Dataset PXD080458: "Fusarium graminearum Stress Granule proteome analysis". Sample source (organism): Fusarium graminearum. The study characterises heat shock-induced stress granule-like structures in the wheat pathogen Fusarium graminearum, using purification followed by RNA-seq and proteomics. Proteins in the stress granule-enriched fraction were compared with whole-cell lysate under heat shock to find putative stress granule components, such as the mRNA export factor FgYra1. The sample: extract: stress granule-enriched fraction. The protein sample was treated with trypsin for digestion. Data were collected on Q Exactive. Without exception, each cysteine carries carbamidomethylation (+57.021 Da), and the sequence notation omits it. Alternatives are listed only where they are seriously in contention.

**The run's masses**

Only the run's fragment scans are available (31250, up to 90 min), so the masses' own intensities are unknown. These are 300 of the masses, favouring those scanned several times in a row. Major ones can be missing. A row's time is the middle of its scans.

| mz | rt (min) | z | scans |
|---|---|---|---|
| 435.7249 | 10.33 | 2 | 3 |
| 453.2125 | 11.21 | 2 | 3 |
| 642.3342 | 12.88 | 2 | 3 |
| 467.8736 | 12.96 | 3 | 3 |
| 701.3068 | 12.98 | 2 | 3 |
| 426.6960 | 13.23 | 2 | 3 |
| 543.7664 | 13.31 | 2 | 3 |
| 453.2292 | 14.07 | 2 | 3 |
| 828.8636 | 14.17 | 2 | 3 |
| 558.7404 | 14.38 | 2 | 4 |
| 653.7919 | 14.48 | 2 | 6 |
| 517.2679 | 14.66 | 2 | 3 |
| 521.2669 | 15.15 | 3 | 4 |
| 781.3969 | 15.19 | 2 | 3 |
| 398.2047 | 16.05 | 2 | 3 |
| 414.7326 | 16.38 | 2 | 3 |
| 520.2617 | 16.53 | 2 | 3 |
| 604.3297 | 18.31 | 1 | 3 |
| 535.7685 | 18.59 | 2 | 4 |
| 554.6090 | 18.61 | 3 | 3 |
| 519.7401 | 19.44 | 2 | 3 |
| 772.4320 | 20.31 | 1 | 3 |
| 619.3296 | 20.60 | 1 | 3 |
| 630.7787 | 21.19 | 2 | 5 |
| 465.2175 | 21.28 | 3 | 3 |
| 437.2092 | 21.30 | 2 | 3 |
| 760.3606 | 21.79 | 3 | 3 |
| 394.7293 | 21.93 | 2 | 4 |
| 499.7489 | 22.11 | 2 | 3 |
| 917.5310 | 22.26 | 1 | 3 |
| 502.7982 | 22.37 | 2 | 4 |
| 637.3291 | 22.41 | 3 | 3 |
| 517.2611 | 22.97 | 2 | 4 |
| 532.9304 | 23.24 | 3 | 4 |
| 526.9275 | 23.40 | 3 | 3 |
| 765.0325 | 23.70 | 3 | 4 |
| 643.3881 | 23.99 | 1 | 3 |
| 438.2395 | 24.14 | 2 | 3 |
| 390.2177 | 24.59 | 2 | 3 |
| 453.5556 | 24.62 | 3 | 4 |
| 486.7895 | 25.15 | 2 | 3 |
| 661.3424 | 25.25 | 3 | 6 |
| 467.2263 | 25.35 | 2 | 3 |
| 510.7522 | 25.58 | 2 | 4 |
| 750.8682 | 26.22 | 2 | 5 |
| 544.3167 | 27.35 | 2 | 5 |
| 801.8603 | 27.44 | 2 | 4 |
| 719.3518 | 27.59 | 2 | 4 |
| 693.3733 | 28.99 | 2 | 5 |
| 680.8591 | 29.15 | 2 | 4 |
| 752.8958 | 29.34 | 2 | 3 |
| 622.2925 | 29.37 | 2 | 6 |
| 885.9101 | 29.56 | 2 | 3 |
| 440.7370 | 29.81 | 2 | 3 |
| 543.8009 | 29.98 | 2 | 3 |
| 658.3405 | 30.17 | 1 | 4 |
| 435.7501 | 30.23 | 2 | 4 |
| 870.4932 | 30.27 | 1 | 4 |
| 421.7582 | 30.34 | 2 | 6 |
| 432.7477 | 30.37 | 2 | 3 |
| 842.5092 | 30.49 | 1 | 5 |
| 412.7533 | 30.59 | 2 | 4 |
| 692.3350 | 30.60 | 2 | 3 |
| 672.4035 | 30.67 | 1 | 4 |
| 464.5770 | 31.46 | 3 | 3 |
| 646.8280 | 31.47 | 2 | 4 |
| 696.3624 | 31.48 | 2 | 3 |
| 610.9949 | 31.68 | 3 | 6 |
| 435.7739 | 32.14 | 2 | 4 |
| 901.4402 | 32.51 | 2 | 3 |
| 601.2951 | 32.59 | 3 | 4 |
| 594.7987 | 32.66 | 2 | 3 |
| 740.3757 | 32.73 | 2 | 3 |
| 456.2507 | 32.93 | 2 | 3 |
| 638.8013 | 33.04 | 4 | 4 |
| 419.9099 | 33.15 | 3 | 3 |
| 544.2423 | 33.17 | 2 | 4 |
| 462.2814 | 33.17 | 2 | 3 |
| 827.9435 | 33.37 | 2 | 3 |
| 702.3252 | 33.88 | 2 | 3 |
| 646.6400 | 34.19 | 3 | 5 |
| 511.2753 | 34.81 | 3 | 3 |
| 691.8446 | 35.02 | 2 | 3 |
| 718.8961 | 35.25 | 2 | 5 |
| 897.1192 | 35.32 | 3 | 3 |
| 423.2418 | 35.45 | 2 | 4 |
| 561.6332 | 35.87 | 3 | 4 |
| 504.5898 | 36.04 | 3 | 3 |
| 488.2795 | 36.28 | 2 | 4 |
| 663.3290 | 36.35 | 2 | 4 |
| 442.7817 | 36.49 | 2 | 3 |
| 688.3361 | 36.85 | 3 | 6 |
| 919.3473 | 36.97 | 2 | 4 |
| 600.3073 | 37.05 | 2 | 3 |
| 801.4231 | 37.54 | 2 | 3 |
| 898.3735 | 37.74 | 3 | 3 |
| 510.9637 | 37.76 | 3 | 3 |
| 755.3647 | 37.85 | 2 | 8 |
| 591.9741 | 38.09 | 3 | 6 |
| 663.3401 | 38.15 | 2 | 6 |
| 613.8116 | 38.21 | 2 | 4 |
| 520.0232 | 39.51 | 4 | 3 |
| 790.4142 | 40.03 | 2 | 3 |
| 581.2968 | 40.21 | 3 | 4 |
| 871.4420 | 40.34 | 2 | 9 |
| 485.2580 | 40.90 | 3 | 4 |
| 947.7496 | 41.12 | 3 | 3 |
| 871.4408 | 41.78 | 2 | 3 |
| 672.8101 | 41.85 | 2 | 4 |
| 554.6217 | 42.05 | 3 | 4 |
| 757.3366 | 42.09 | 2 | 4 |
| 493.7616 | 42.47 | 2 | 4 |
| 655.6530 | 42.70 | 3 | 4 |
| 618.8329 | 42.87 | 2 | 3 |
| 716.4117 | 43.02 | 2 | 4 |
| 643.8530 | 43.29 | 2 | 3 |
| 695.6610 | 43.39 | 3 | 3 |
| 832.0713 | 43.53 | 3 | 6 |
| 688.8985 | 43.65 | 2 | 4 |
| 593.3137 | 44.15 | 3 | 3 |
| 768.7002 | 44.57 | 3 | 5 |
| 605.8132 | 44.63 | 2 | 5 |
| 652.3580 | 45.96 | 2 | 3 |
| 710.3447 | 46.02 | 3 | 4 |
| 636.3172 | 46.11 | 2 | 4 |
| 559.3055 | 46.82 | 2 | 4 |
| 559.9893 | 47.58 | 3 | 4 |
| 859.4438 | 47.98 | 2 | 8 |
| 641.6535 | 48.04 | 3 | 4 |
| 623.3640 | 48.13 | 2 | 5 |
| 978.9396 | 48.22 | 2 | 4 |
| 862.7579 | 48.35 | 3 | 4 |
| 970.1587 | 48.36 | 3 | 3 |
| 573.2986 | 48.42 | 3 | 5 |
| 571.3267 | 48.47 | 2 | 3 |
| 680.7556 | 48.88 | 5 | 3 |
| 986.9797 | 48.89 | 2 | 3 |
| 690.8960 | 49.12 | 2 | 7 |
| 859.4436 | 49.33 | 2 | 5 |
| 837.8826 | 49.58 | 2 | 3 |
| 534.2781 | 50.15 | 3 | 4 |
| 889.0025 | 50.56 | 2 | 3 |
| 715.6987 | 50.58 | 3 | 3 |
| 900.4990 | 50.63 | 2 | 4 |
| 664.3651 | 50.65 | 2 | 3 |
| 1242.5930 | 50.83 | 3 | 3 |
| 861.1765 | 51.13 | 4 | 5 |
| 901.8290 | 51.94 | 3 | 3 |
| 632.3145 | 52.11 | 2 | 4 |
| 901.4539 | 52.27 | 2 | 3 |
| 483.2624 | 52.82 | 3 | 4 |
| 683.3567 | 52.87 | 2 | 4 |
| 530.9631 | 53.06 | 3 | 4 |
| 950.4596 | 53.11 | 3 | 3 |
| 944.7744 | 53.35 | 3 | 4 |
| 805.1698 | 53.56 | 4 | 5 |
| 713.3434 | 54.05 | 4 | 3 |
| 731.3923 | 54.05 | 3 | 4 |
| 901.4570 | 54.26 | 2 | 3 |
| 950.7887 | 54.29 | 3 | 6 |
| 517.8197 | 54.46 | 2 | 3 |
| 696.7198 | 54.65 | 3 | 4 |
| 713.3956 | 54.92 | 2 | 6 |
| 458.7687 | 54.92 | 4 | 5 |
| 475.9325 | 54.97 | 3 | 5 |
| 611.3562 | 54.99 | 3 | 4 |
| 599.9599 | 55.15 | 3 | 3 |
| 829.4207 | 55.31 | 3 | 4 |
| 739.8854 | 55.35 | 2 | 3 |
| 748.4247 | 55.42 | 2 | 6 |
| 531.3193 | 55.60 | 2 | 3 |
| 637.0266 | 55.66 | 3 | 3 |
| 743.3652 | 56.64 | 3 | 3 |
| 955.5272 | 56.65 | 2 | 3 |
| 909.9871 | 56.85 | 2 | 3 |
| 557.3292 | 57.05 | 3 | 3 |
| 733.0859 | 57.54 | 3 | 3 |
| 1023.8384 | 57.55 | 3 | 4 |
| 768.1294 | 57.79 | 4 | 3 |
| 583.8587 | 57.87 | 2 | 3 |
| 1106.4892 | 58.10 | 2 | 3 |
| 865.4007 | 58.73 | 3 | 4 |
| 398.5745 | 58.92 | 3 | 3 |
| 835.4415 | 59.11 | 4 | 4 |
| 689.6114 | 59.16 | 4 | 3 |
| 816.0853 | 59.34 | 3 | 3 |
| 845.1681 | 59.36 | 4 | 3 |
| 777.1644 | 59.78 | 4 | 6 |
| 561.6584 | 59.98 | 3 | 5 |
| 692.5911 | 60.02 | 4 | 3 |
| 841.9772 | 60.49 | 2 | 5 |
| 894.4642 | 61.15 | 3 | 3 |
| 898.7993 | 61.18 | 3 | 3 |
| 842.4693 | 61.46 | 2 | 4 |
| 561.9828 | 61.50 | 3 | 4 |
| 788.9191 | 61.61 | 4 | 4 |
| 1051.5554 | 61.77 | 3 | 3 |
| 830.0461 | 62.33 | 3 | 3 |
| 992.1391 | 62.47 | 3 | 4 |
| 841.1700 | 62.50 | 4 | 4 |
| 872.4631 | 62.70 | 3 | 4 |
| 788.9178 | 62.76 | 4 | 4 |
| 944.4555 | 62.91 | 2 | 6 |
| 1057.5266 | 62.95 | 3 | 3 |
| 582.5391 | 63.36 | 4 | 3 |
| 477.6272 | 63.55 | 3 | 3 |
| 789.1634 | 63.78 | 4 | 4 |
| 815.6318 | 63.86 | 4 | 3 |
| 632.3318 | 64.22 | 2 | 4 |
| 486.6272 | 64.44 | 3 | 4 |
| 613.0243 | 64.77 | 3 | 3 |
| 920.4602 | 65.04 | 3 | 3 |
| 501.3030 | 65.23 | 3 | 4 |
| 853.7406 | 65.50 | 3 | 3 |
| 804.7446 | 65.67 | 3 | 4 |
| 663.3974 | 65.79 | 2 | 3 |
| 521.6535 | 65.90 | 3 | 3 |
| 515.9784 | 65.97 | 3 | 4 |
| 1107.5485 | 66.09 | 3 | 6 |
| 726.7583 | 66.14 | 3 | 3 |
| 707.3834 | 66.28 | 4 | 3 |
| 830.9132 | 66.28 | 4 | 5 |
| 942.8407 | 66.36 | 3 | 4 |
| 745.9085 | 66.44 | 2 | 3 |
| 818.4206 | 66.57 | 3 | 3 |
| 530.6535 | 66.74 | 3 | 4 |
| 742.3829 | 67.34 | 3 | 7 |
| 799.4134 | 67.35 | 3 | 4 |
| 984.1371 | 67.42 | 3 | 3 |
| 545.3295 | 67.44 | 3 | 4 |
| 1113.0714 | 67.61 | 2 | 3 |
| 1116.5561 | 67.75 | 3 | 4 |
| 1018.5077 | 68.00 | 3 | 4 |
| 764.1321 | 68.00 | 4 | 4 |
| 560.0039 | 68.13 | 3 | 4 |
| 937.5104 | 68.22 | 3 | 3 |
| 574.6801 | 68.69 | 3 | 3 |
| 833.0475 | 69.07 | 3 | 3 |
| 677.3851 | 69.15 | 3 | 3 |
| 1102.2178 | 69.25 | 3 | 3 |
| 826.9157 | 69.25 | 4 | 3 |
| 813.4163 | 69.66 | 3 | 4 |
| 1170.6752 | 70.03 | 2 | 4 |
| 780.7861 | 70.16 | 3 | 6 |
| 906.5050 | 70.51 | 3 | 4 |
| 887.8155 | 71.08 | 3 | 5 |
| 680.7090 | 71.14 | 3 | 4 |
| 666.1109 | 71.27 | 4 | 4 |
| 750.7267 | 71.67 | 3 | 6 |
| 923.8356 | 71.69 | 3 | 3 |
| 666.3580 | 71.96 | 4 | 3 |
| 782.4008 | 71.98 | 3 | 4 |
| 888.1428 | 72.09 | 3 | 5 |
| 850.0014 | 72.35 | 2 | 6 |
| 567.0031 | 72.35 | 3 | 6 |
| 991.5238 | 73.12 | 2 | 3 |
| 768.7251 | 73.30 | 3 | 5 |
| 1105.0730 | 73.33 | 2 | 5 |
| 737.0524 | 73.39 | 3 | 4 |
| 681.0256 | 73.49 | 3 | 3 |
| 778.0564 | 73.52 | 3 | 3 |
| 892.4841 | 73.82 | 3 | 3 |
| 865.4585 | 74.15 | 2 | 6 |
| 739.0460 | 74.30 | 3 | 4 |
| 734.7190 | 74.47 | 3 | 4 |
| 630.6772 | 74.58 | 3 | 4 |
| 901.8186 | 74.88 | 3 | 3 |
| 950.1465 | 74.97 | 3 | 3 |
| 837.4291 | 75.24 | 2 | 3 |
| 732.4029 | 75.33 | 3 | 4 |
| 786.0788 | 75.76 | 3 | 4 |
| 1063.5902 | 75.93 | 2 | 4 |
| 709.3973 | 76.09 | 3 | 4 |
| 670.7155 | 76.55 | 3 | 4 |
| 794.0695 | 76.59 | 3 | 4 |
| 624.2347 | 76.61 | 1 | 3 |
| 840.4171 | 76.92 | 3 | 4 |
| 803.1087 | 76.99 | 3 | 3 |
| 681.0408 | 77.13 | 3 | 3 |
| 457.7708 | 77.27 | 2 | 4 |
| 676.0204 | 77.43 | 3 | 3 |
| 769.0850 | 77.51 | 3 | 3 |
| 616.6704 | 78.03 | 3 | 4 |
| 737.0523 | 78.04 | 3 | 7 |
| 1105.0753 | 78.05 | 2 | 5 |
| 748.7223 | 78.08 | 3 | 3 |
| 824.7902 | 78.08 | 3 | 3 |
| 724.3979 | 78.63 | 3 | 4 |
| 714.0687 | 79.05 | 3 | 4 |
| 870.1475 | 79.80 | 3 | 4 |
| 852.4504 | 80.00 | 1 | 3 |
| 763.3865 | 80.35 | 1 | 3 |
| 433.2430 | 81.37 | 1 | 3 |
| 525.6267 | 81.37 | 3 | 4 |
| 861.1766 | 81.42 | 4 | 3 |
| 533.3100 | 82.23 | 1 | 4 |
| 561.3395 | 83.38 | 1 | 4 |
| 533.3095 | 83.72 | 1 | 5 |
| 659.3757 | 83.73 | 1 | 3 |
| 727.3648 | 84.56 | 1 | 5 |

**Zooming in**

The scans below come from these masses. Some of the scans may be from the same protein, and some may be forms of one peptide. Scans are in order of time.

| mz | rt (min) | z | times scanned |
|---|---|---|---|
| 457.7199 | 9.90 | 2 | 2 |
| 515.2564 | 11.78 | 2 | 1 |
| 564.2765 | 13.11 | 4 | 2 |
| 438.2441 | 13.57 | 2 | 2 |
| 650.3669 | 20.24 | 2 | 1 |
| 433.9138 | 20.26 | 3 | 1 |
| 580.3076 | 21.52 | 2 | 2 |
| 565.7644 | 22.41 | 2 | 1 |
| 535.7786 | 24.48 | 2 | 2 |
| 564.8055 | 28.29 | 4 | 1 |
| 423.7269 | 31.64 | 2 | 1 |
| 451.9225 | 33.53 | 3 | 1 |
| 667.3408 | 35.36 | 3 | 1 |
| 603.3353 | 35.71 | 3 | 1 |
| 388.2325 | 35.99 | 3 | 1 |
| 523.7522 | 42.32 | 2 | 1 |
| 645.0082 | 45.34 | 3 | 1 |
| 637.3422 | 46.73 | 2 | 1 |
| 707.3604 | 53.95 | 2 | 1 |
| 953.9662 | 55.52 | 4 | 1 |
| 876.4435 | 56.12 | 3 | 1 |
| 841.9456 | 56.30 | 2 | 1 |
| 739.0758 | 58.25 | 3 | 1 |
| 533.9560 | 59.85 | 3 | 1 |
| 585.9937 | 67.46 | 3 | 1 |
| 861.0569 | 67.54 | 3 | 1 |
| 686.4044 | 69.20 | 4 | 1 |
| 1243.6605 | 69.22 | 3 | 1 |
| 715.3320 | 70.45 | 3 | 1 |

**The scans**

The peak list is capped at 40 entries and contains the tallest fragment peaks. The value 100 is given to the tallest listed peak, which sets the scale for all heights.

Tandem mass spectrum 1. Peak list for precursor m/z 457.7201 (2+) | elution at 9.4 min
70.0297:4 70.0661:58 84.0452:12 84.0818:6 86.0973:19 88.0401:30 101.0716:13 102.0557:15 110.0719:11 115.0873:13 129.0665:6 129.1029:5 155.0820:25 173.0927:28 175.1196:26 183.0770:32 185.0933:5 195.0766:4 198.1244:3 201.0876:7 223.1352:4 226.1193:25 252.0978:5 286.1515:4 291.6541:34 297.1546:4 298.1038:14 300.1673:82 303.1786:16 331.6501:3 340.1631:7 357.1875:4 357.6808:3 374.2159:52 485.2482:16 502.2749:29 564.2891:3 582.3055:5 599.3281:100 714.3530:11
Fragment ions: [(175.1196, "y_1+ +R"), (303.1786, "y_2+ +Q"), (374.2159, "y_3+ +A"), (502.2749, "y_4+ +Q"), (599.3281, "y_5+ +P"), (300.1673, "y_5++"), (714.3530, "y_6+ +D"), (357.6808, "y_6++"), (201.0876, "b_2+ +EA"), (286.1515, "y_2-NH3+"), (357.1875, "y_3-NH3+"), (485.2482, "y_4-NH3+"), (582.3055, "y_5-NH3+"), (291.6541, "y_5-NH3++"), (183.0770, "b_2-H2O+"), (298.1038, "b_3-H2O+"), (102.0557, "a_1+"), (173.0927, "a_2+"), (198.1244, "internal PQ-CO"), (226.1193, "internal PQ"), (297.1546, "internal PQA"), (70.0661, "imm(P)"), (84.0452, "imm(E-H2O)"), (88.0401, "imm(D)"), (101.0716, "imm(Q)")]
ID: EADPQAQR
Probability: 99%

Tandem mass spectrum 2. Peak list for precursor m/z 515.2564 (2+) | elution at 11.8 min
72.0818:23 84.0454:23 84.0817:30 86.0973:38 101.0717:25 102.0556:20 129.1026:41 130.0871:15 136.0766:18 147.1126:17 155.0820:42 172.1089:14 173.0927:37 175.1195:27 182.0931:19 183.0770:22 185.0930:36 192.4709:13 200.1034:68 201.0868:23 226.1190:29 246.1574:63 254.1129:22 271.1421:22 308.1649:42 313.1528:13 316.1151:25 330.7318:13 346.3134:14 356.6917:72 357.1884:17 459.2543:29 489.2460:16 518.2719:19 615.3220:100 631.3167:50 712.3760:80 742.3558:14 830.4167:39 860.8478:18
Fragment ions: nothing assigned
ID: no confident match

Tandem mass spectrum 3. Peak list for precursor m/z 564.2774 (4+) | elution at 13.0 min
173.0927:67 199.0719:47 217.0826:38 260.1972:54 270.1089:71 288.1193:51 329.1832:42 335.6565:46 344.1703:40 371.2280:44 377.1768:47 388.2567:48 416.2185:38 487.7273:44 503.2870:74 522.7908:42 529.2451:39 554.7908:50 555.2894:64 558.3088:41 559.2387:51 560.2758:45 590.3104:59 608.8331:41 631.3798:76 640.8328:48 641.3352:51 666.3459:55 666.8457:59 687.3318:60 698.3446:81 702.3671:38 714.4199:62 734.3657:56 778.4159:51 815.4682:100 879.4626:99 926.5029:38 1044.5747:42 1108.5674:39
Fragment ions: nothing assigned
ID: unknown

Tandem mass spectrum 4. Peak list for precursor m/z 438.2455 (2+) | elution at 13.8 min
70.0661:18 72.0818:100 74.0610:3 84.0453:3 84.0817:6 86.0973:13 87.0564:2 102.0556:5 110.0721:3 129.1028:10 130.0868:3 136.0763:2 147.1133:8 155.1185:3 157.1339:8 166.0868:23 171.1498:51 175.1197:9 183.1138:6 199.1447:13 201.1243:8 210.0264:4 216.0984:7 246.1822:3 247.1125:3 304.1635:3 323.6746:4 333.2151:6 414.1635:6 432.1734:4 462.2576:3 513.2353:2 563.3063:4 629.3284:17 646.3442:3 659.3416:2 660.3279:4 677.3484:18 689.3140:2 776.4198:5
Fragment ions: [(147.1133, "y_1+ +K"), (246.1822, "y_2+ +V"), (333.2151, "y_3+ +S"), (462.2576, "y_4+ +E"), (563.3063, "y_5+ +T"), (677.3484, "y_6+ +N"), (776.4198, "y_7+ +V"), (199.1447, "b_2+ +VV"), (129.1028, "y_1-H2O+"), (130.0868, "y_1-NH3+"), (659.3416, "y_6-H2O+"), (660.3279, "y_6-NH3+"), (171.1498, "a_2+"), (216.0984, "internal NT"), (432.1734, "internal NTES"), (72.0818, "imm(V)"), (74.0610, "imm(T)"), (84.0453, "imm(E-H2O)"), (84.0817, "imm(K-NH3)"), (87.0564, "imm(N)"), (102.0556, "imm(E)")]
ID: VVNTESVK
Probability: 99%

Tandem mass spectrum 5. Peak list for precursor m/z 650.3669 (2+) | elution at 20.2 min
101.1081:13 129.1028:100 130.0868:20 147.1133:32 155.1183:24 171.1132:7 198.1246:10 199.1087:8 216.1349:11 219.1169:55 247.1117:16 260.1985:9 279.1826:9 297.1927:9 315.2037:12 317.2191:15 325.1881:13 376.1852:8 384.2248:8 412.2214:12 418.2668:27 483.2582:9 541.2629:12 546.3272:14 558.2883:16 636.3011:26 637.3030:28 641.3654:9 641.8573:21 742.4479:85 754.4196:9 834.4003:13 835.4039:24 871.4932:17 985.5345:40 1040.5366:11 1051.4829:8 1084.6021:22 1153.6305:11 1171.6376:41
Fragment ions: [(147.1133, "y_1+ +K"), (260.1985, "y_2+ +L"), (317.2191, "y_3+ +G"), (418.2668, "y_4+ +T"), (546.3272, "y_5+ +Q"), (742.4479, "y_7+ +PV"), (871.4932, "y_8+ +E"), (985.5345, "y_9+ +N"), (1084.6021, "y_10+ +V"), (1171.6376, "y_11+ +S"), (216.1349, "b_2+ +KS"), (315.2037, "b_3+ +V"), (558.2883, "b_5+ +NE"), (754.4196, "b_7+ +PV"), (1040.5366, "b_10+ +QTG"), (1153.6305, "b_11+ +L"), (129.1028, "y_1-H2O+"), (130.0868, "y_1-NH3+"), (198.1246, "b_2-H2O+"), (199.1087, "b_2-NH3+"), (297.1927, "b_3-H2O+"), (412.2214, "b_4-NH3+"), (541.2629, "b_5-NH3+"), (483.2582, "b_9-H2O++"), (101.1081, "a_1+"), (641.3654, "p-H2O++"), (641.8573, "p-NH3++"), (171.1132, "internal GL"), (325.1881, "internal PVQ")]
ID: KSVNEPVQTGLK
Probability: 99%

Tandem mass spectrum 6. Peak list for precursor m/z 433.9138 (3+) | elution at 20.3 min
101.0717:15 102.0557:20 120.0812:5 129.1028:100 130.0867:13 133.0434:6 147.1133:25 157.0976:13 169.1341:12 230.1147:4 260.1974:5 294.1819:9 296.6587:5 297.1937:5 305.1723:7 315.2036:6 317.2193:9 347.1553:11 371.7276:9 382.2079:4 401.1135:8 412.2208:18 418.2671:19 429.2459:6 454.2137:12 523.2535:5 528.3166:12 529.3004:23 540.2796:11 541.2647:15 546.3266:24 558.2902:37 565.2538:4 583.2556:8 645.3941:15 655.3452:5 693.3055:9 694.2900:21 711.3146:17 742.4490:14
The same neutral mass as scan 5, at another charge and at about the same time. Shared peaks include scan 5's b_3+, b_5+, y_1+, y_2+, y_3+, y_4+, y_5+ and y_7+.
Fragment ions: [(147.1133, "y_1+ +K"), (260.1974, "y_2+ +L"), (317.2193, "y_3+ +G"), (418.2671, "y_4+ +T"), (546.3266, "y_5+ +Q"), (645.3941, "y_6+ +V"), (742.4490, "y_7+ +P"), (371.7276, "y_7++"), (315.2036, "b_3+ +KSV"), (429.2459, "b_4+ +N"), (558.2902, "b_5+ +E"), (655.3452, "b_6+ +P"), (129.1028, "y_1-H2O+"), (130.0867, "y_1-NH3+"), (528.3166, "y_5-H2O+"), (529.3004, "y_5-NH3+"), (297.1937, "b_3-H2O+"), (412.2208, "b_4-NH3+"), (540.2796, "b_5-H2O+"), (541.2647, "b_5-NH3+"), (230.1147, "internal QT"), (101.0717, "imm(Q)"), (102.0557, "imm(E)")]
ID: KSVNEPVQTGLK
Probability: 99%

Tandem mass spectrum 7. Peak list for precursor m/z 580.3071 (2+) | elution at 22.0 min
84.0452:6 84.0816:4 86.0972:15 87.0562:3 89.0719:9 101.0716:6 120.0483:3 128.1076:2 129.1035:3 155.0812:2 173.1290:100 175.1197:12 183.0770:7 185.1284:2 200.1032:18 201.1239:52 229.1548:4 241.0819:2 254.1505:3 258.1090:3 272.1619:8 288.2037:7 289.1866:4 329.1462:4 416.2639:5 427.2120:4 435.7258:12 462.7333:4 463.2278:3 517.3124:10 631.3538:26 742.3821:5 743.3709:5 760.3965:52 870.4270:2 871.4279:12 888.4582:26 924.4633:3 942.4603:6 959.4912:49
Fragment ions: [(175.1197, "y_1+ +R"), (288.2037, "y_2+ +L"), (416.2639, "y_3+ +Q"), (517.3124, "y_4+ +T"), (631.3538, "y_5+ +N"), (760.3965, "y_6+ +E"), (888.4582, "y_7+ +Q"), (959.4912, "y_8+ +A"), (201.1239, "b_2+ +SL"), (272.1619, "b_3+ +A"), (742.3821, "y_6-H2O+"), (743.3709, "y_6-NH3+"), (871.4279, "y_7-NH3+"), (435.7258, "y_7-H2O++"), (942.4603, "y_8-NH3+"), (254.1505, "b_3-H2O+"), (173.1290, "a_2+"), (185.1284, "internal LA"), (200.1032, "internal AQ"), (258.1090, "internal QE"), (329.1462, "internal AQE"), (84.0452, "imm(E-H2O)"), (86.0972, "imm(L/I)"), (87.0562, "imm(N)"), (101.0716, "imm(Q)")]
ID: SLAQENTQLR
Probability: 99%

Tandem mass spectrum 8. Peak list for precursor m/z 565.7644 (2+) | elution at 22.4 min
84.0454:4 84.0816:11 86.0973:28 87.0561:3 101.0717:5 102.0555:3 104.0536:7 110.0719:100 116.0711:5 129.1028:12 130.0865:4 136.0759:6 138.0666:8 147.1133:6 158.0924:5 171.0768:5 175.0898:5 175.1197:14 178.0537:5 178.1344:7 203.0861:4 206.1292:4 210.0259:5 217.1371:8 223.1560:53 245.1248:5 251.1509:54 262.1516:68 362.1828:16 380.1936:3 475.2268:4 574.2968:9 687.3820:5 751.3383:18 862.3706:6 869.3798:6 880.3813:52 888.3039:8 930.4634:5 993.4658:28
Fragment ions: [(175.1197, "y_1+ +R"), (262.1516, "y_2+ +S"), (751.3383, "y_6+"), (880.3813, "y_7+ +E"), (993.4658, "y_8+ +L"), (251.1509, "b_2+ +HL"), (380.1936, "b_3+ +E"), (869.3798, "b_7+"), (158.0924, "y_1-NH3+"), (245.1248, "y_2-NH3+"), (862.3706, "y_7-H2O+"), (362.1828, "b_3-H2O+"), (223.1560, "a_2+"), (84.0454, "imm(E-H2O)"), (86.0973, "imm(L/I)"), (102.0555, "imm(E)"), (110.0719, "imm(H)")]
ID: HLESWTDSR
Probability: 99%

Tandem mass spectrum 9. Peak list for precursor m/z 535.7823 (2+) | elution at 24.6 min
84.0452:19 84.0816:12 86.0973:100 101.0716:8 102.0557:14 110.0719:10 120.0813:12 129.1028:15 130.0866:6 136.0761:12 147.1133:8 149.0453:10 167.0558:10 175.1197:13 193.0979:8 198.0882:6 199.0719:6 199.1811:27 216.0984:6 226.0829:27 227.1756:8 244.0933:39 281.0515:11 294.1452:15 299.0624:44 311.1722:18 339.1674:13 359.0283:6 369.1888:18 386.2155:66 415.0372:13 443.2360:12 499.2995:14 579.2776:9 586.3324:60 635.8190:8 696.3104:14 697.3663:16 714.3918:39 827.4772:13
Fragment ions: [(175.1197, "y_1+ +R"), (386.2155, "y_4+ +PGG"), (499.2995, "y_5+ +L"), (586.3324, "y_6+ +S"), (714.3918, "y_7+ +Q"), (827.4772, "y_8+ +I"), (244.0933, "b_2+ +EN"), (369.1888, "y_4-NH3+"), (697.3663, "y_7-NH3+"), (226.0829, "b_2-H2O+"), (339.1674, "b_3-H2O+"), (102.0557, "a_1+"), (216.0984, "a_2+"), (84.0452, "imm(E-H2O)"), (86.0973, "imm(L/I)"), (101.0716, "imm(Q)")]
ID: ENIQSLPGGR
Probability: 99%

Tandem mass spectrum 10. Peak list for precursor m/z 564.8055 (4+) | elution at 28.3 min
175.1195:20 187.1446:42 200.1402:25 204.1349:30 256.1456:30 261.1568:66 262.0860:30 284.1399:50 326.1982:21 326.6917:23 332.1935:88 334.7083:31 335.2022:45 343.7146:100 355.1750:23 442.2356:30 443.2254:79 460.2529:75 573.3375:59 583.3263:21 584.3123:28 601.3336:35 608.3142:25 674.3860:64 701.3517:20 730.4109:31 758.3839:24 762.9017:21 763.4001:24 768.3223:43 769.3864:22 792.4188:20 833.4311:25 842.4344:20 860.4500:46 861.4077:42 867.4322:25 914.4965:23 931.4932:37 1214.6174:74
Fragment ions: [(204.1349, "y_2+ +GK"), (261.1568, "y_3+ +G"), (332.1935, "y_4+ +A"), (460.2529, "y_5+ +Q"), (573.3375, "y_6+ +L"), (674.3860, "y_7+ +T"), (860.4500, "y_9+ +GE"), (931.4932, "y_10+ +A"), (1214.6174, "y_12+ +PW"), (601.3336, "b_5+"), (914.4965, "b_8+ +IEA"), (842.4344, "b_15++"), (443.2254, "y_5-NH3+"), (762.9017, "y_15-H2O++"), (583.3263, "b_5-H2O+"), (833.4311, "b_15-H2O++"), (200.1402, "internal AK"), (256.1456, "internal PW-CO"), (284.1399, "internal PW"), (355.1750, "internal PWA"), (763.4001, "y_15-H2O++ iso1")]
ID: KKENTIEAKPWAGETLQAGGK
Probability: 99%

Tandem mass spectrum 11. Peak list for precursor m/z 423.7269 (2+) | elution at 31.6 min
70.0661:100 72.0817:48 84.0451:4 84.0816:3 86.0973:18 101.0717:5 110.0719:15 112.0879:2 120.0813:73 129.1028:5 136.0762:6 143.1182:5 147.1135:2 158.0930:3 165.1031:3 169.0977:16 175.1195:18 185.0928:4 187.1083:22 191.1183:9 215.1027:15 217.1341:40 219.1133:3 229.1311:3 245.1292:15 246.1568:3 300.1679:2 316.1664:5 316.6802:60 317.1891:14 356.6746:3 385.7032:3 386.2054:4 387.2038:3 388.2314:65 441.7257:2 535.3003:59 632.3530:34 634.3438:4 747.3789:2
Fragment ions: [(175.1195, "y_1+ +R"), (246.1568, "y_2+ +A"), (388.2314, "y_4+ +AA"), (535.3003, "y_5+ +F"), (632.3530, "y_6+ +P"), (316.6802, "y_6++"), (747.3789, "y_7+ +D"), (215.1027, "b_2+ +VD"), (158.0930, "y_1-NH3+"), (229.1311, "y_2-NH3+"), (300.1679, "y_3-NH3+"), (187.1083, "a_2+"), (191.1183, "internal FA-CO"), (217.1341, "internal PF-CO"), (219.1133, "internal FA"), (245.1292, "internal PF"), (316.1664, "internal PFA"), (387.2038, "internal PFAA"), (70.0661, "imm(P)"), (72.0817, "imm(V)"), (112.0879, "imm(R-NH3)"), (120.0813, "imm(F)")]
ID: VDPFAAAR
Probability: 99%

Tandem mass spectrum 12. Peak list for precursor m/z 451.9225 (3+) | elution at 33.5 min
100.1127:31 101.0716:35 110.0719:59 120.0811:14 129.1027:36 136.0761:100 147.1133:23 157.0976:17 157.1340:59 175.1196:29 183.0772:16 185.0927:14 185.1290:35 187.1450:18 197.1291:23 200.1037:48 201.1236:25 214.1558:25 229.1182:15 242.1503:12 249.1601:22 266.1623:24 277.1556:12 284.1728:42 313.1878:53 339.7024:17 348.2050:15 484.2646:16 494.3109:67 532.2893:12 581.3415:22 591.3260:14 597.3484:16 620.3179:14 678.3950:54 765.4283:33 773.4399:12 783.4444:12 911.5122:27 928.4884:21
Fragment ions: [(147.1133, "y_1+ +K"), (284.1728, "y_2+ +H"), (494.3109, "y_4+ +PL"), (581.3415, "y_5+ +S"), (678.3950, "y_6+ +P"), (339.7024, "y_6++"), (765.4283, "y_7+ +S"), (928.4884, "y_8+ +Y"), (185.1290, "b_2+ +LA"), (313.1878, "b_3+ +Q"), (129.1027, "y_1-H2O+"), (266.1623, "y_2-H2O+"), (157.1340, "a_2+"), (157.0976, "internal SP-CO"), (185.0927, "internal SP"), (200.1037, "internal AQ"), (214.1558, "internal QL-CO"), (242.1503, "internal QL"), (249.1601, "internal LY-CO"), (277.1556, "internal LY"), (348.2050, "internal PLH"), (532.2893, "internal PSPLH"), (101.0716, "imm(Q)"), (110.0719, "imm(H)"), (136.0761, "imm(Y)")]
ID: LAQLYSPSPLHK
Probability: 99%

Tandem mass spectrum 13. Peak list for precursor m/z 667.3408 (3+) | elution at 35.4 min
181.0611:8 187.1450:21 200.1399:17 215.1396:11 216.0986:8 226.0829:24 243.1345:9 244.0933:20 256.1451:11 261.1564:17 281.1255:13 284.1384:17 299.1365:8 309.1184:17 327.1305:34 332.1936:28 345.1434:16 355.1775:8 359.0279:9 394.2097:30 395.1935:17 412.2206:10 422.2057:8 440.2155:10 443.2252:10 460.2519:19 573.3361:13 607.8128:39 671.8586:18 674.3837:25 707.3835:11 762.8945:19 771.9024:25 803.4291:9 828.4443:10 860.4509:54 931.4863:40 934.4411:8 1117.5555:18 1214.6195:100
Compared with scan 10, the neutral mass is about 256.19 Da lighter. Shared peaks include scan 10's y_3+, y_4+, y_5+, y_6+, y_7+, y_9+, y_10+ and y_12+. Moved by the same mass: scan 10's b_5+ to 345.1434 (b_3+ here).
Fragment ions: [(261.1564, "y_3+ +GGK"), (332.1936, "y_4+ +A"), (460.2519, "y_5+ +Q"), (573.3361, "y_6+ +L"), (674.3837, "y_7+ +T"), (803.4291, "y_8+ +E"), (860.4509, "y_9+ +G"), (931.4863, "y_10+ +A"), (1117.5555, "y_11+ +W"), (1214.6195, "y_12+ +P"), (607.8128, "y_12++"), (671.8586, "y_13++ +K"), (707.3835, "y_14++ +A"), (771.9024, "y_15++ +E"), (828.4443, "y_16++ +I"), (244.0933, "b_2+ +EN"), (345.1434, "b_3+ +T"), (443.2252, "y_5-NH3+"), (762.8945, "y_15-H2O++"), (226.0829, "b_2-H2O+"), (327.1305, "b_3-H2O+"), (440.2155, "b_4-H2O+"), (216.0986, "a_2+"), (187.1450, "internal TI-CO"), (200.1399, "internal AK"), (215.1396, "internal TI"), (243.1345, "internal IE"), (256.1451, "internal PW-CO"), (284.1384, "internal PW"), (355.1775, "internal PWA")]
ID: ENTIEAKPWAGETLQAGGK
Probability: 99%

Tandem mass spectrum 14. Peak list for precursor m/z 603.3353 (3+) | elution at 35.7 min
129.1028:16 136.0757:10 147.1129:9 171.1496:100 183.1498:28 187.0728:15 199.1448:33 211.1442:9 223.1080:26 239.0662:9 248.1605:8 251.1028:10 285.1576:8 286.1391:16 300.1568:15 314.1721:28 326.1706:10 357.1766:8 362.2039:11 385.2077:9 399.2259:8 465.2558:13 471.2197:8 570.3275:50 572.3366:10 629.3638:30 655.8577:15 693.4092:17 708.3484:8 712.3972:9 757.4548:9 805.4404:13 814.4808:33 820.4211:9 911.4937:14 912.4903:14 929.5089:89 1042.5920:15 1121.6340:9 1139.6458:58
Fragment ions: [(147.1129, "y_1+ +K"), (248.1605, "y_2+ +T"), (362.2039, "y_3+ +N"), (572.3366, "y_5+ +PI"), (629.3638, "y_6+ +G"), (757.4548, "y_7+ +K"), (814.4808, "y_8+ +G"), (929.5089, "y_9+ +D"), (465.2558, "y_9++"), (1042.5920, "y_10+ +I"), (1139.6458, "y_11+ +P"), (570.3275, "y_11++"), (655.8577, "y_13++ +GN"), (712.3972, "y_14++ +L"), (805.4404, "y_16++ +DA"), (199.1448, "b_2+ +VV"), (314.1721, "b_3+ +D"), (385.2077, "b_4+ +A"), (129.1028, "y_1-H2O+"), (399.2259, "y_8-NH3++"), (911.4937, "y_9-H2O+"), (912.4903, "y_9-NH3+"), (1121.6340, "y_11-H2O+"), (171.1496, "a_2+"), (183.1498, "internal PI-CO"), (187.0728, "internal DA"), (211.1442, "internal PI"), (285.1576, "internal LGN"), (286.1391, "internal VDA"), (300.1568, "internal DAL"), (326.1706, "internal PID"), (357.1766, "internal DALG")]
ID: VVDALGNPIDGKGPINTK
Probability: 99%

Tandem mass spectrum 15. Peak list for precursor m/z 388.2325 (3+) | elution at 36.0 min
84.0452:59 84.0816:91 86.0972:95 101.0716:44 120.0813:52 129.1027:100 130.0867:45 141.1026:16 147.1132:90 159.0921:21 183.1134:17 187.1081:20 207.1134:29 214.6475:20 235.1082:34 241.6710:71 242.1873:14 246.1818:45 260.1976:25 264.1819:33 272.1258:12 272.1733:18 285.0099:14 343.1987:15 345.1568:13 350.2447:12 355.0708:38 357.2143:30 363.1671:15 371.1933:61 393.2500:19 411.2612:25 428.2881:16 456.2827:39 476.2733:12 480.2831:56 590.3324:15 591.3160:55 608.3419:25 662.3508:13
Fragment ions: [(147.1132, "y_1+ +K"), (246.1818, "y_2+ +V"), (393.2500, "y_3+ +F"), (480.2831, "y_4+ +S"), (608.3419, "y_5+ +Q"), (242.1873, "b_2+ +LK"), (357.2143, "b_3+ +D"), (456.2827, "b_4+ +V"), (129.1027, "y_1-H2O+"), (130.0867, "y_1-NH3+"), (590.3324, "y_5-H2O+"), (591.3160, "y_5-NH3+"), (428.2881, "a_4+"), (207.1134, "internal SF-CO"), (235.1082, "internal SF"), (343.1987, "internal KDV"), (345.1568, "internal QSF-H2O"), (363.1671, "internal QSF"), (84.0452, "imm(Q-NH3)"), (84.0816, "imm(K-NH3)"), (86.0972, "imm(L/I)"), (101.0716, "imm(Q)"), (120.0813, "imm(F)")]
ID: LKDVVQSFVK
Probability: 99%

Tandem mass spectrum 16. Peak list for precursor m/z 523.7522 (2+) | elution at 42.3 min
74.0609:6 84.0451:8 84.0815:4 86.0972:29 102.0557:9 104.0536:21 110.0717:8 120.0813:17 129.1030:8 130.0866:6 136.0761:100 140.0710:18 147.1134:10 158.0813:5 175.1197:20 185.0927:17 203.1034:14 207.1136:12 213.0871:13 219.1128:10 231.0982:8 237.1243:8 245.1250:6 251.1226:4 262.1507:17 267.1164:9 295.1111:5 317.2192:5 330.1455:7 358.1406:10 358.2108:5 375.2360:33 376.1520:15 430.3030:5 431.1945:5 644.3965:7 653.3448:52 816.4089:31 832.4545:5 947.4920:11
Fragment ions: [(175.1197, "y_1+ +R"), (262.1507, "y_2+ +S"), (375.2360, "y_3+ +L"), (653.3448, "y_5+ +MF"), (816.4089, "y_6+ +Y"), (231.0982, "b_2+ +ET"), (245.1250, "y_2-NH3+"), (358.2108, "y_3-NH3+"), (213.0871, "b_2-H2O+"), (376.1520, "b_3-H2O+"), (102.0557, "a_1+"), (203.1034, "a_2+"), (267.1164, "internal YM-CO"), (295.1111, "internal YM"), (74.0609, "imm(T)"), (84.0451, "imm(E-H2O)"), (86.0972, "imm(L/I)"), (104.0536, "imm(M)"), (120.0813, "imm(F)"), (136.0761, "imm(Y)")]
ID: ETYMFLSR
Probability: 99%

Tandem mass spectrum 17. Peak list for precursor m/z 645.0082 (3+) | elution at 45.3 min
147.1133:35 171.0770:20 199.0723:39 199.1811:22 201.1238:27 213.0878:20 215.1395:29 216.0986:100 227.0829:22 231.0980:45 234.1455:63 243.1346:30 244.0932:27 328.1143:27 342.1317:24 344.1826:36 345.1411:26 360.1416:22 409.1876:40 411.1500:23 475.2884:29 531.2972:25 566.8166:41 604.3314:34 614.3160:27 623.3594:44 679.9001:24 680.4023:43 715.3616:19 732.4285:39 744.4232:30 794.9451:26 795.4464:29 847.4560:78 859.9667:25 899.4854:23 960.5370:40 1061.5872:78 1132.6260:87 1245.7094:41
Fragment ions: [(147.1133, "y_1+ +K"), (234.1455, "y_2+ +S"), (475.2884, "y_5+ +GAI"), (604.3314, "y_6+ +E"), (732.4285, "y_7+ +K"), (847.4560, "y_8+ +D"), (960.5370, "y_9+ +I"), (1061.5872, "y_10+ +T"), (531.2972, "y_10++"), (1132.6260, "y_11+ +A"), (566.8166, "y_11++"), (1245.7094, "y_12+ +L"), (623.3594, "y_12++"), (679.9001, "y_13++ +L"), (744.4232, "y_14++ +E"), (794.9451, "y_15++ +T"), (216.0986, "b_2+ +TN"), (345.1411, "b_3+ +E"), (201.1238, "y_4-NH3++"), (199.0723, "b_2-NH3+"), (328.1143, "b_3-NH3+"), (213.0878, "internal ET-H2O"), (215.1395, "internal TI"), (231.0980, "internal ET"), (243.1346, "internal EL"), (244.0932, "internal NE"), (342.1317, "internal ETE-H2O"), (344.1826, "internal TEL"), (360.1416, "internal ETE"), (795.4464, "y_15++ iso1")]
ID: TNETELLATIDKEGAISK
Probability: 99%

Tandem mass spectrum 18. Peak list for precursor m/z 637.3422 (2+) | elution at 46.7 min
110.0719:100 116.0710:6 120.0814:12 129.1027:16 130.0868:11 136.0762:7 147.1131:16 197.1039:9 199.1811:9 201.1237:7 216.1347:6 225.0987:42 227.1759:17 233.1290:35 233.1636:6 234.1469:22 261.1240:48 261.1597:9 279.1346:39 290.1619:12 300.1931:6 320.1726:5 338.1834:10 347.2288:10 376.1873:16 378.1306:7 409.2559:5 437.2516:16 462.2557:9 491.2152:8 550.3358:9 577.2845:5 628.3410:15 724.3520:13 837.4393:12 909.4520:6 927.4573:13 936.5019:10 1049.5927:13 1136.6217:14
Fragment ions: [(147.1131, "y_1+ +K"), (234.1469, "y_2+ +S"), (347.2288, "y_3+ +L"), (462.2557, "y_4+ +D"), (577.2845, "y_5+ +D"), (724.3520, "y_6+ +F"), (837.4393, "y_7+ +I"), (936.5019, "y_8+ +V"), (1049.5927, "y_9+ +L"), (1136.6217, "y_10+ +S"), (225.0987, "b_2+ +HS"), (338.1834, "b_3+ +L"), (437.2516, "b_4+ +V"), (550.3358, "b_5+ +I"), (927.4573, "b_8+ +FDD"), (129.1027, "y_1-H2O+"), (130.0868, "y_1-NH3+"), (216.1347, "y_2-H2O+"), (320.1726, "b_3-H2O+"), (909.4520, "b_8-H2O+"), (197.1039, "a_2+"), (409.2559, "a_4+"), (628.3410, "p-H2O++"), (201.1237, "internal SL"), (233.1636, "internal IF-CO"), (261.1597, "internal IF"), (300.1931, "internal SLV"), (376.1873, "internal IFD"), (378.1306, "internal FDD"), (491.2152, "internal IFDD"), (110.0719, "imm(H)"), (120.0814, "imm(F)")]
ID: HSLVIFDDLSK
Probability: 99%

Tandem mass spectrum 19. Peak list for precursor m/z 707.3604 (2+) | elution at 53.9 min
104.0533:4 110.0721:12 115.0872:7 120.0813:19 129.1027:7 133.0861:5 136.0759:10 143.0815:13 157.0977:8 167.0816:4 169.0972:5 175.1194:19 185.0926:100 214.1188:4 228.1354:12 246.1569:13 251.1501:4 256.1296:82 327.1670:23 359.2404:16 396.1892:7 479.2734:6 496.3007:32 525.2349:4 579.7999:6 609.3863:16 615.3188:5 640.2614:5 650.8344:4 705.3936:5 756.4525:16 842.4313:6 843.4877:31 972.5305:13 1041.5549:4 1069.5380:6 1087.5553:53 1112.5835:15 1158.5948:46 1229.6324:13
Fragment ions: nothing assigned
ID: no reliable match

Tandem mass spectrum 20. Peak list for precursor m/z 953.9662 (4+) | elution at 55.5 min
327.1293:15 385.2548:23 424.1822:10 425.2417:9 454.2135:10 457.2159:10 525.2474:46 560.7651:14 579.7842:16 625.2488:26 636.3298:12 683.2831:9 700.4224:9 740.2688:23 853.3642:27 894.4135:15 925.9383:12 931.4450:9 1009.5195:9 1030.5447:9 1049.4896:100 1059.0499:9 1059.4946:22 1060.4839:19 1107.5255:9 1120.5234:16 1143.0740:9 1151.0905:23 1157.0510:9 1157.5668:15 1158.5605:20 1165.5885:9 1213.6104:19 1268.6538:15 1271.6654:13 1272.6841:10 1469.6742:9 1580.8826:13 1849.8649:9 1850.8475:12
Fragment ions: nothing assigned
ID: unidentified

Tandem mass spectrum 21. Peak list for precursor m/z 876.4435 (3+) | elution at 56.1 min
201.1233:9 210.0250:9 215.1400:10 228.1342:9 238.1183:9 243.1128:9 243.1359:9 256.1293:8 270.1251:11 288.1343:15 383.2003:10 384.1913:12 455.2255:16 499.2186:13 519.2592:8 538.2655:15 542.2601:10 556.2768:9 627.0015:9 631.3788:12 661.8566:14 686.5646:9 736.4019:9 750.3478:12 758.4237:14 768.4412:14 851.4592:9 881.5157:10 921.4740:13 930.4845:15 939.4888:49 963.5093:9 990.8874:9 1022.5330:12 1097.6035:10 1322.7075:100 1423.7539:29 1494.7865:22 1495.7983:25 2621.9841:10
Fragment ions: [(631.3788, "y_5+"), (768.4412, "y_6+ +H"), (881.5157, "y_7+ +L"), (1322.7075, "y_11+"), (661.8566, "y_11++"), (1423.7539, "y_12+ +T"), (1494.7865, "y_13+ +A"), (939.4888, "y_17++"), (288.1343, "b_2+ +WT"), (750.3478, "b_6+"), (930.4845, "y_17-H2O++"), (270.1251, "b_2-H2O+"), (215.1400, "internal TL"), (238.1183, "internal PSA-H2O"), (243.1359, "internal LE"), (256.1293, "internal PSA"), (455.2255, "internal PSAQA"), (556.2768, "internal PSAQAT"), (1495.7983, "y_13+ iso1")]
ID: WTLDAYPSAQATPESQLHTLLER
Probability: 90%

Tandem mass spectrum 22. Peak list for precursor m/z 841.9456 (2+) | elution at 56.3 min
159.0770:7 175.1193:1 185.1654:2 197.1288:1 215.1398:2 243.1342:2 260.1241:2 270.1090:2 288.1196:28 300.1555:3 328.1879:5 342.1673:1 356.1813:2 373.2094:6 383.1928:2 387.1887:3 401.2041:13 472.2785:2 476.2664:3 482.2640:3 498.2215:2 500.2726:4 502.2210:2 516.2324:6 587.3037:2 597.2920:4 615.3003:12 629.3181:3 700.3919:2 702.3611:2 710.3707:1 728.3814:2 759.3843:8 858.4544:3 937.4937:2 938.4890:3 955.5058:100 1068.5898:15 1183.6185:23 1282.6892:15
Fragment ions: [(175.1193, "y_1+ +R"), (476.2664, "y_4+ +MLG"), (702.3611, "y_6+ +PE"), (759.3843, "y_7+ +G"), (858.4544, "y_8+ +V"), (955.5058, "y_9+ +P"), (1068.5898, "y_10+ +I"), (1183.6185, "y_11+ +D"), (1282.6892, "y_12+ +V"), (159.0770, "b_2+ +TG"), (288.1196, "b_3+ +E"), (401.2041, "b_4+ +I"), (500.2726, "b_5+ +V"), (615.3003, "b_6+ +D"), (728.3814, "b_7+ +I"), (587.3037, "y_5-H2O+"), (937.4937, "y_9-H2O+"), (270.1090, "b_3-H2O+"), (383.1928, "b_4-H2O+"), (482.2640, "b_5-H2O+"), (597.2920, "b_6-H2O+"), (710.3707, "b_7-H2O+"), (260.1241, "a_3+"), (373.2094, "a_4+"), (472.2785, "a_5+"), (700.3919, "a_7+"), (197.1288, "internal PV"), (215.1398, "internal EI-CO"), (243.1342, "internal EI"), (300.1555, "internal GEI"), (328.1879, "internal IVD")]
ID: TGEIVDIPVGPEMLGR
Probability: 99%

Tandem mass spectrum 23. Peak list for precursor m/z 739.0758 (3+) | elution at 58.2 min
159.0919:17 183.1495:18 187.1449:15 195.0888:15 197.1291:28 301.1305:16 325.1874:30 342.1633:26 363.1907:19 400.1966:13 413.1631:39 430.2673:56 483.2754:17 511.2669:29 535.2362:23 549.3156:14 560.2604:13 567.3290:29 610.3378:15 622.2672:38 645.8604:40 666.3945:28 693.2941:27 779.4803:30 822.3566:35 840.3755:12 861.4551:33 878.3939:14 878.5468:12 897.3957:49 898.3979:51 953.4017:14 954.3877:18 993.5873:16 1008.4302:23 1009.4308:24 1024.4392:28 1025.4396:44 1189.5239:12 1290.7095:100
Fragment ions: nothing assigned
ID: unknown

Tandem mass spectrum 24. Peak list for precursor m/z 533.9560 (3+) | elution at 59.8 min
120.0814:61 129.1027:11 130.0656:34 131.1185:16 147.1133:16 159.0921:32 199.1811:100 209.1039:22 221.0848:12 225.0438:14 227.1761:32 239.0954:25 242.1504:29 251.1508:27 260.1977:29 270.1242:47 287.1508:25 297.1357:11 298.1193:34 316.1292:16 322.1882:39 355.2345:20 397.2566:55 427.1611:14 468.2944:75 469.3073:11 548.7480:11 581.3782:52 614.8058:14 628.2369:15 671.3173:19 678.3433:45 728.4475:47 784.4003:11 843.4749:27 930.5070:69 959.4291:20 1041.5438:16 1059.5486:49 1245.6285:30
Fragment ions: [(147.1133, "y_1+ +K"), (260.1977, "y_2+ +L"), (397.2566, "y_3+ +H"), (468.2944, "y_4+ +A"), (581.3782, "y_5+ +L"), (728.4475, "y_6+ +F"), (843.4749, "y_7+ +D"), (930.5070, "y_8+ +S"), (1059.5486, "y_9+ +E"), (1245.6285, "y_10+ +W"), (227.1761, "b_2+ +IL"), (355.2345, "b_3+ +Q"), (129.1027, "y_1-H2O+"), (1041.5438, "y_9-H2O+"), (614.8058, "y_10-NH3++"), (678.3433, "y_11-H2O++"), (199.1811, "a_2+"), (209.1039, "internal AH"), (242.1504, "internal LQ"), (251.1508, "internal HL"), (298.1193, "internal WE-H2O"), (316.1292, "internal WE"), (322.1882, "internal LAH"), (120.0814, "imm(F)"), (159.0921, "imm(W)")]
ID: ILQWESDFLAHLK
Probability: 99%

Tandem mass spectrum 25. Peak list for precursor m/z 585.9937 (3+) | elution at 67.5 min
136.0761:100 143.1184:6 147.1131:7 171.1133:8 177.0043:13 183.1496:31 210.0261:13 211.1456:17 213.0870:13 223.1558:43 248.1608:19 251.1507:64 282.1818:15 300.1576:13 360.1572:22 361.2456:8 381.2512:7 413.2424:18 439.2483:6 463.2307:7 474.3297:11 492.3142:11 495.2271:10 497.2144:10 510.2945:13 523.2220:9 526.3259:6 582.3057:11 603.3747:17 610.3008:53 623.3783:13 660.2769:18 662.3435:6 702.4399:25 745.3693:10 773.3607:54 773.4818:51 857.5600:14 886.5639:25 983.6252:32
Fragment ions: [(147.1131, "y_1+ +K"), (248.1608, "y_2+ +T"), (361.2456, "y_3+ +L"), (474.3297, "y_4+ +L"), (603.3747, "y_5+ +E"), (702.4399, "y_6+ +V"), (773.4818, "y_7+ +A"), (886.5639, "y_8+ +L"), (983.6252, "y_9+ +P"), (492.3142, "y_9++"), (251.1507, "b_2+ +HI"), (463.2307, "b_4+ +PD"), (610.3008, "b_5+ +F"), (773.3607, "b_6+ +Y"), (223.1558, "a_2+"), (582.3057, "a_5+"), (745.3693, "a_6+"), (143.1184, "internal AV-CO"), (171.1133, "internal AV"), (183.1496, "internal IP-CO"), (211.1456, "internal IP"), (213.0870, "internal PD"), (282.1818, "internal PLA"), (300.1576, "internal AVE"), (360.1572, "internal PDF"), (381.2512, "internal PLAV"), (413.2424, "internal LAVE"), (510.2945, "internal PLAVE"), (523.2220, "internal PDFY"), (623.3783, "internal PLAVEL"), (136.0761, "imm(Y)")]
ID: HIPDFYPLAVELLTK
Probability: 99%

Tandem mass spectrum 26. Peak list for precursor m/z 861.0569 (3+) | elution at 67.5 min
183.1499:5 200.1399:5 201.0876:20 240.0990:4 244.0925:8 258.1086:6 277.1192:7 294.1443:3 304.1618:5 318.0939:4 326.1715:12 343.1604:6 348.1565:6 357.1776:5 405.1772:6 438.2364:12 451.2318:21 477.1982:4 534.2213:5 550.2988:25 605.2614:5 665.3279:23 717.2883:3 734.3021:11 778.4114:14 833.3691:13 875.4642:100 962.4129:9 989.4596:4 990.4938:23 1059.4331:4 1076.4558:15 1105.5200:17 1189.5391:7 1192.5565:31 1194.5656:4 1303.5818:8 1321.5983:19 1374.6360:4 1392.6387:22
Fragment ions: [(304.1618, "y_2+ +ER"), (451.2318, "y_3+ +F"), (550.2988, "y_4+ +V"), (665.3279, "y_5+ +D"), (778.4114, "y_6+ +L"), (875.4642, "y_7+ +P"), (438.2364, "y_7++"), (990.4938, "y_8+ +D"), (1105.5200, "y_9+ +D"), (1192.5565, "y_10+ +S"), (1321.5983, "y_11+ +E"), (1392.6387, "y_12+ +A"), (201.0876, "b_2+ +AE"), (348.1565, "b_3+ +F"), (477.1982, "b_4+ +E"), (605.2614, "b_5+ +Q"), (734.3021, "b_6+ +E"), (833.3691, "b_7+ +V"), (962.4129, "b_8+ +E"), (1076.4558, "b_9+ +N"), (1189.5391, "b_10+ +I"), (1303.5818, "y_11-H2O+"), (1059.4331, "b_9-NH3+"), (240.0990, "internal EQ-H2O"), (244.0925, "internal EN"), (258.1086, "internal EQ"), (277.1192, "internal EF"), (318.0939, "internal SDD"), (326.1715, "internal DPL"), (343.1604, "internal VEN"), (357.1776, "internal QEV"), (405.1772, "internal FEQ"), (534.2213, "internal EFEQ")]
ID: AEFEQEVENIAESDDPLDVFER
Probability: 99%

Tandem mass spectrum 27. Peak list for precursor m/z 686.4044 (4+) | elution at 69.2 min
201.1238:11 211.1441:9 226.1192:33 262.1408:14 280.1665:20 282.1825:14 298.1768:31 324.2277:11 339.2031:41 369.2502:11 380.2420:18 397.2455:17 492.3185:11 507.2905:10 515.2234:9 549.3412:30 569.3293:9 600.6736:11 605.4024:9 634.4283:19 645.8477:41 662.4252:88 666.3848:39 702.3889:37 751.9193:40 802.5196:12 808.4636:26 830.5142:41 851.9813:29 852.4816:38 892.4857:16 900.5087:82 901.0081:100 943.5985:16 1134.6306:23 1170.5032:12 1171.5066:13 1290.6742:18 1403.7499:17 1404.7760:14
Fragment ions: [(262.1408, "y_2+ +DK"), (569.3293, "y_5+ +PPL"), (666.3848, "y_6+ +P"), (892.4857, "y_8+ +PE"), (1290.6742, "y_12+"), (645.8477, "y_12++"), (702.3889, "y_13++ +L"), (751.9193, "y_14++ +V"), (808.4636, "y_15++ +L"), (851.9813, "y_16++ +S"), (900.5087, "y_17++ +P"), (600.6736, "y_17+++"), (226.1192, "b_2+ +PQ"), (339.2031, "b_3+ +L"), (549.3412, "b_5+ +PI"), (662.4252, "b_6+ +L"), (830.5142, "b_8+ +PA"), (943.5985, "b_9+ +L"), (634.4283, "a_6+"), (802.5196, "a_8+"), (201.1238, "internal SL"), (211.1441, "internal LP"), (280.1665, "internal LPS-H2O"), (282.1825, "internal LPA"), (298.1768, "internal LPS"), (324.2277, "internal LPI"), (397.2455, "internal PSLV"), (492.3185, "internal PILPA"), (605.4024, "internal PILPAL"), (852.4816, "y_16++ iso1"), (901.0081, "y_17++ iso1")]
ID: PQLPILPALPSLVLGQGRPEPPPLDK
Probability: 90%

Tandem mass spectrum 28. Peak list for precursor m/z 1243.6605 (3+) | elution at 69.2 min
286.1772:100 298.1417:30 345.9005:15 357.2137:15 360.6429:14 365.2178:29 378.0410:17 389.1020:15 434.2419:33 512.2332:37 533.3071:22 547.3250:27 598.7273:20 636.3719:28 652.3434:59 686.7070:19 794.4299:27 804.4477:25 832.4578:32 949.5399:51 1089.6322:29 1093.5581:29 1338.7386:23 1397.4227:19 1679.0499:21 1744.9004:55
Fragment ions: nothing assigned
ID: no reliable match

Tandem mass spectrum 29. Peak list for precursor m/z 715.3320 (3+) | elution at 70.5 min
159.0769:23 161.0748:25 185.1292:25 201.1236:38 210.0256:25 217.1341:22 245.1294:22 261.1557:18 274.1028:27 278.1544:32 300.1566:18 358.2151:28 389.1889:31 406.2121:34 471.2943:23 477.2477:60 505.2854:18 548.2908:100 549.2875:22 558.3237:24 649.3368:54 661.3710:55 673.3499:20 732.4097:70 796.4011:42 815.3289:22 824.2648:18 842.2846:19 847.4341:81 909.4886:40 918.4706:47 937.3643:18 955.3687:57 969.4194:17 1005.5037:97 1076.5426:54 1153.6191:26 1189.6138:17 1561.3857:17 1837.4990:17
Fragment ions: [(278.1544, "y_2+ +MK"), (406.2121, "y_3+ +Q"), (477.2477, "y_4+ +A"), (548.2908, "y_5+ +A"), (661.3710, "y_6+ +L"), (732.4097, "y_7+ +A"), (847.4341, "y_8+ +D"), (918.4706, "y_9+ +A"), (1005.5037, "y_10+ +S"), (1076.5426, "y_11+ +A"), (1189.6138, "y_12+ +L"), (842.2846, "b_8+"), (955.3687, "b_9+ +I"), (389.1889, "y_3-NH3+"), (824.2648, "b_8-H2O+"), (937.3643, "b_9-H2O+"), (161.0748, "a_2+"), (159.0769, "internal AS"), (185.1292, "internal LA"), (274.1028, "internal SAD"), (300.1566, "internal DAL")]
ID: GMDCSFSGILASADALAAQMK
Probability: 99%

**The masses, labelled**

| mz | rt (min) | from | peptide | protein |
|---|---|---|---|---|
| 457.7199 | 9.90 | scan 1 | EADPQAQR | BUB protein kinase (A0A4E9EMY9) |
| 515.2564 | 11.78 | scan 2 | unlabelled | - |
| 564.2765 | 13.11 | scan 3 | unlabelled | - |
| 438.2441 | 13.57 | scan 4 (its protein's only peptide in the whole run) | VVNTESVK | Enoyl-CoA hydratase (A0A4E9E7Q6) (rests on one peptide) |
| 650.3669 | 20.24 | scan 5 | KSVNEPVQTGLK | ATP synthase subunit alpha (A0A1C3YI20) |
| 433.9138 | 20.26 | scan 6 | KSVNEPVQTGLK | ATP synthase subunit alpha (A0A1C3YI20) |
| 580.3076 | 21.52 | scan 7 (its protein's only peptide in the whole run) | SLAQENTQLR | BHLH domain-containing protein (A0A2H3FWH7) (rests on one peptide) |
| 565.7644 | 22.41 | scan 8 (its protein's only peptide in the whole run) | HLESWTDSR | 2EXR domain-containing protein (A0A4E9ECL8) (rests on one peptide) |
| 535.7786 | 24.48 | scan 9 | ENIQSLPGGR | BUB protein kinase (A0A4E9EMY9) |
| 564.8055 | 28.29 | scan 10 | KKENTIEAKPWAGETLQAGGK | BUB protein kinase (A0A4E9EMY9) |
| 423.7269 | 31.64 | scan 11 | VDPFAAAR | BUB protein kinase (A0A4E9EMY9) |
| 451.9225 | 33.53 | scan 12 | LAQLYSPSPLHK | BUB protein kinase (A0A4E9EMY9) |
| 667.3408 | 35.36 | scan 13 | ENTIEAKPWAGETLQAGGK | BUB protein kinase (A0A4E9EMY9) |
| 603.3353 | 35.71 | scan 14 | VVDALGNPIDGKGPINTK | ATP synthase subunit alpha (A0A1C3YI20) |
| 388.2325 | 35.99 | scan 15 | LKDVVQSFVK | ATP synthase subunit alpha (A0A1C3YI20) |
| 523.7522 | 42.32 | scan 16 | ETYMFLSR | BUB protein kinase (A0A4E9EMY9) |
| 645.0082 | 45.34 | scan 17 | TNETELLATIDKEGAISK | ATP synthase subunit alpha (A0A1C3YI20) |
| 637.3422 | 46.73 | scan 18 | HSLVIFDDLSK | ATP synthase subunit alpha (A0A1C3YI20) |
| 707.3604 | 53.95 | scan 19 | unlabelled | - |
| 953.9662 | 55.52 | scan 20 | unlabelled | - |
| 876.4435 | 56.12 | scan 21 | WTLDAYPSAQATPESQLHTLLER | BUB protein kinase (A0A4E9EMY9) |
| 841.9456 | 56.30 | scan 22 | TGEIVDIPVGPEMLGR | ATP synthase subunit alpha (A0A1C3YI20) |
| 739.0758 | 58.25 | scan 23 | unlabelled | - |
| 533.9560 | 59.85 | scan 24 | ILQWESDFLAHLK | ATP synthase subunit alpha (A0A1C3YI20) |
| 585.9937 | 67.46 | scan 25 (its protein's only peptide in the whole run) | HIPDFYPLAVELLTK | SEC7 domain-containing protein (A0A4E9DL45) (rests on one peptide) |
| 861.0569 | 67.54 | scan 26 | AEFEQEVENIAESDDPLDVFER | BUB protein kinase (A0A4E9EMY9) |
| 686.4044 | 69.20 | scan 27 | PQLPILPALPSLVLGQGRPEPPPLDK | BZIP domain-containing protein (A0A679PH60) |
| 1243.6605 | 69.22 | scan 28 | unlabelled | - |
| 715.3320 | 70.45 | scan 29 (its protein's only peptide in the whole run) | GMDCSFSGILASADALAAQMK | KAE1 (rests on one peptide) |

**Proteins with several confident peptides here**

- Scans 1, 9, 10, 11, 12, 13, 16, 21 and 26: 9 peptides of BUB protein kinase (FUG_LOCUS580625, A0A4E9EMY9, Gibberella zeae). These scans cover residues 18-27, 32-43, 61-82, 86-108, 142-149, 231-246 and 293-313 of its 1221 residues.
- Scans 5, 6, 14, 15, 17, 18, 22 and 24: 7 peptides of ATP synthase subunit alpha (FGRAMPH1_01T02695, A0A1C3YI20, Gibberella zeae). These scans cover residues 133-166, 182-193, 305-315, 503-533 and 539-548 of its 552 residues.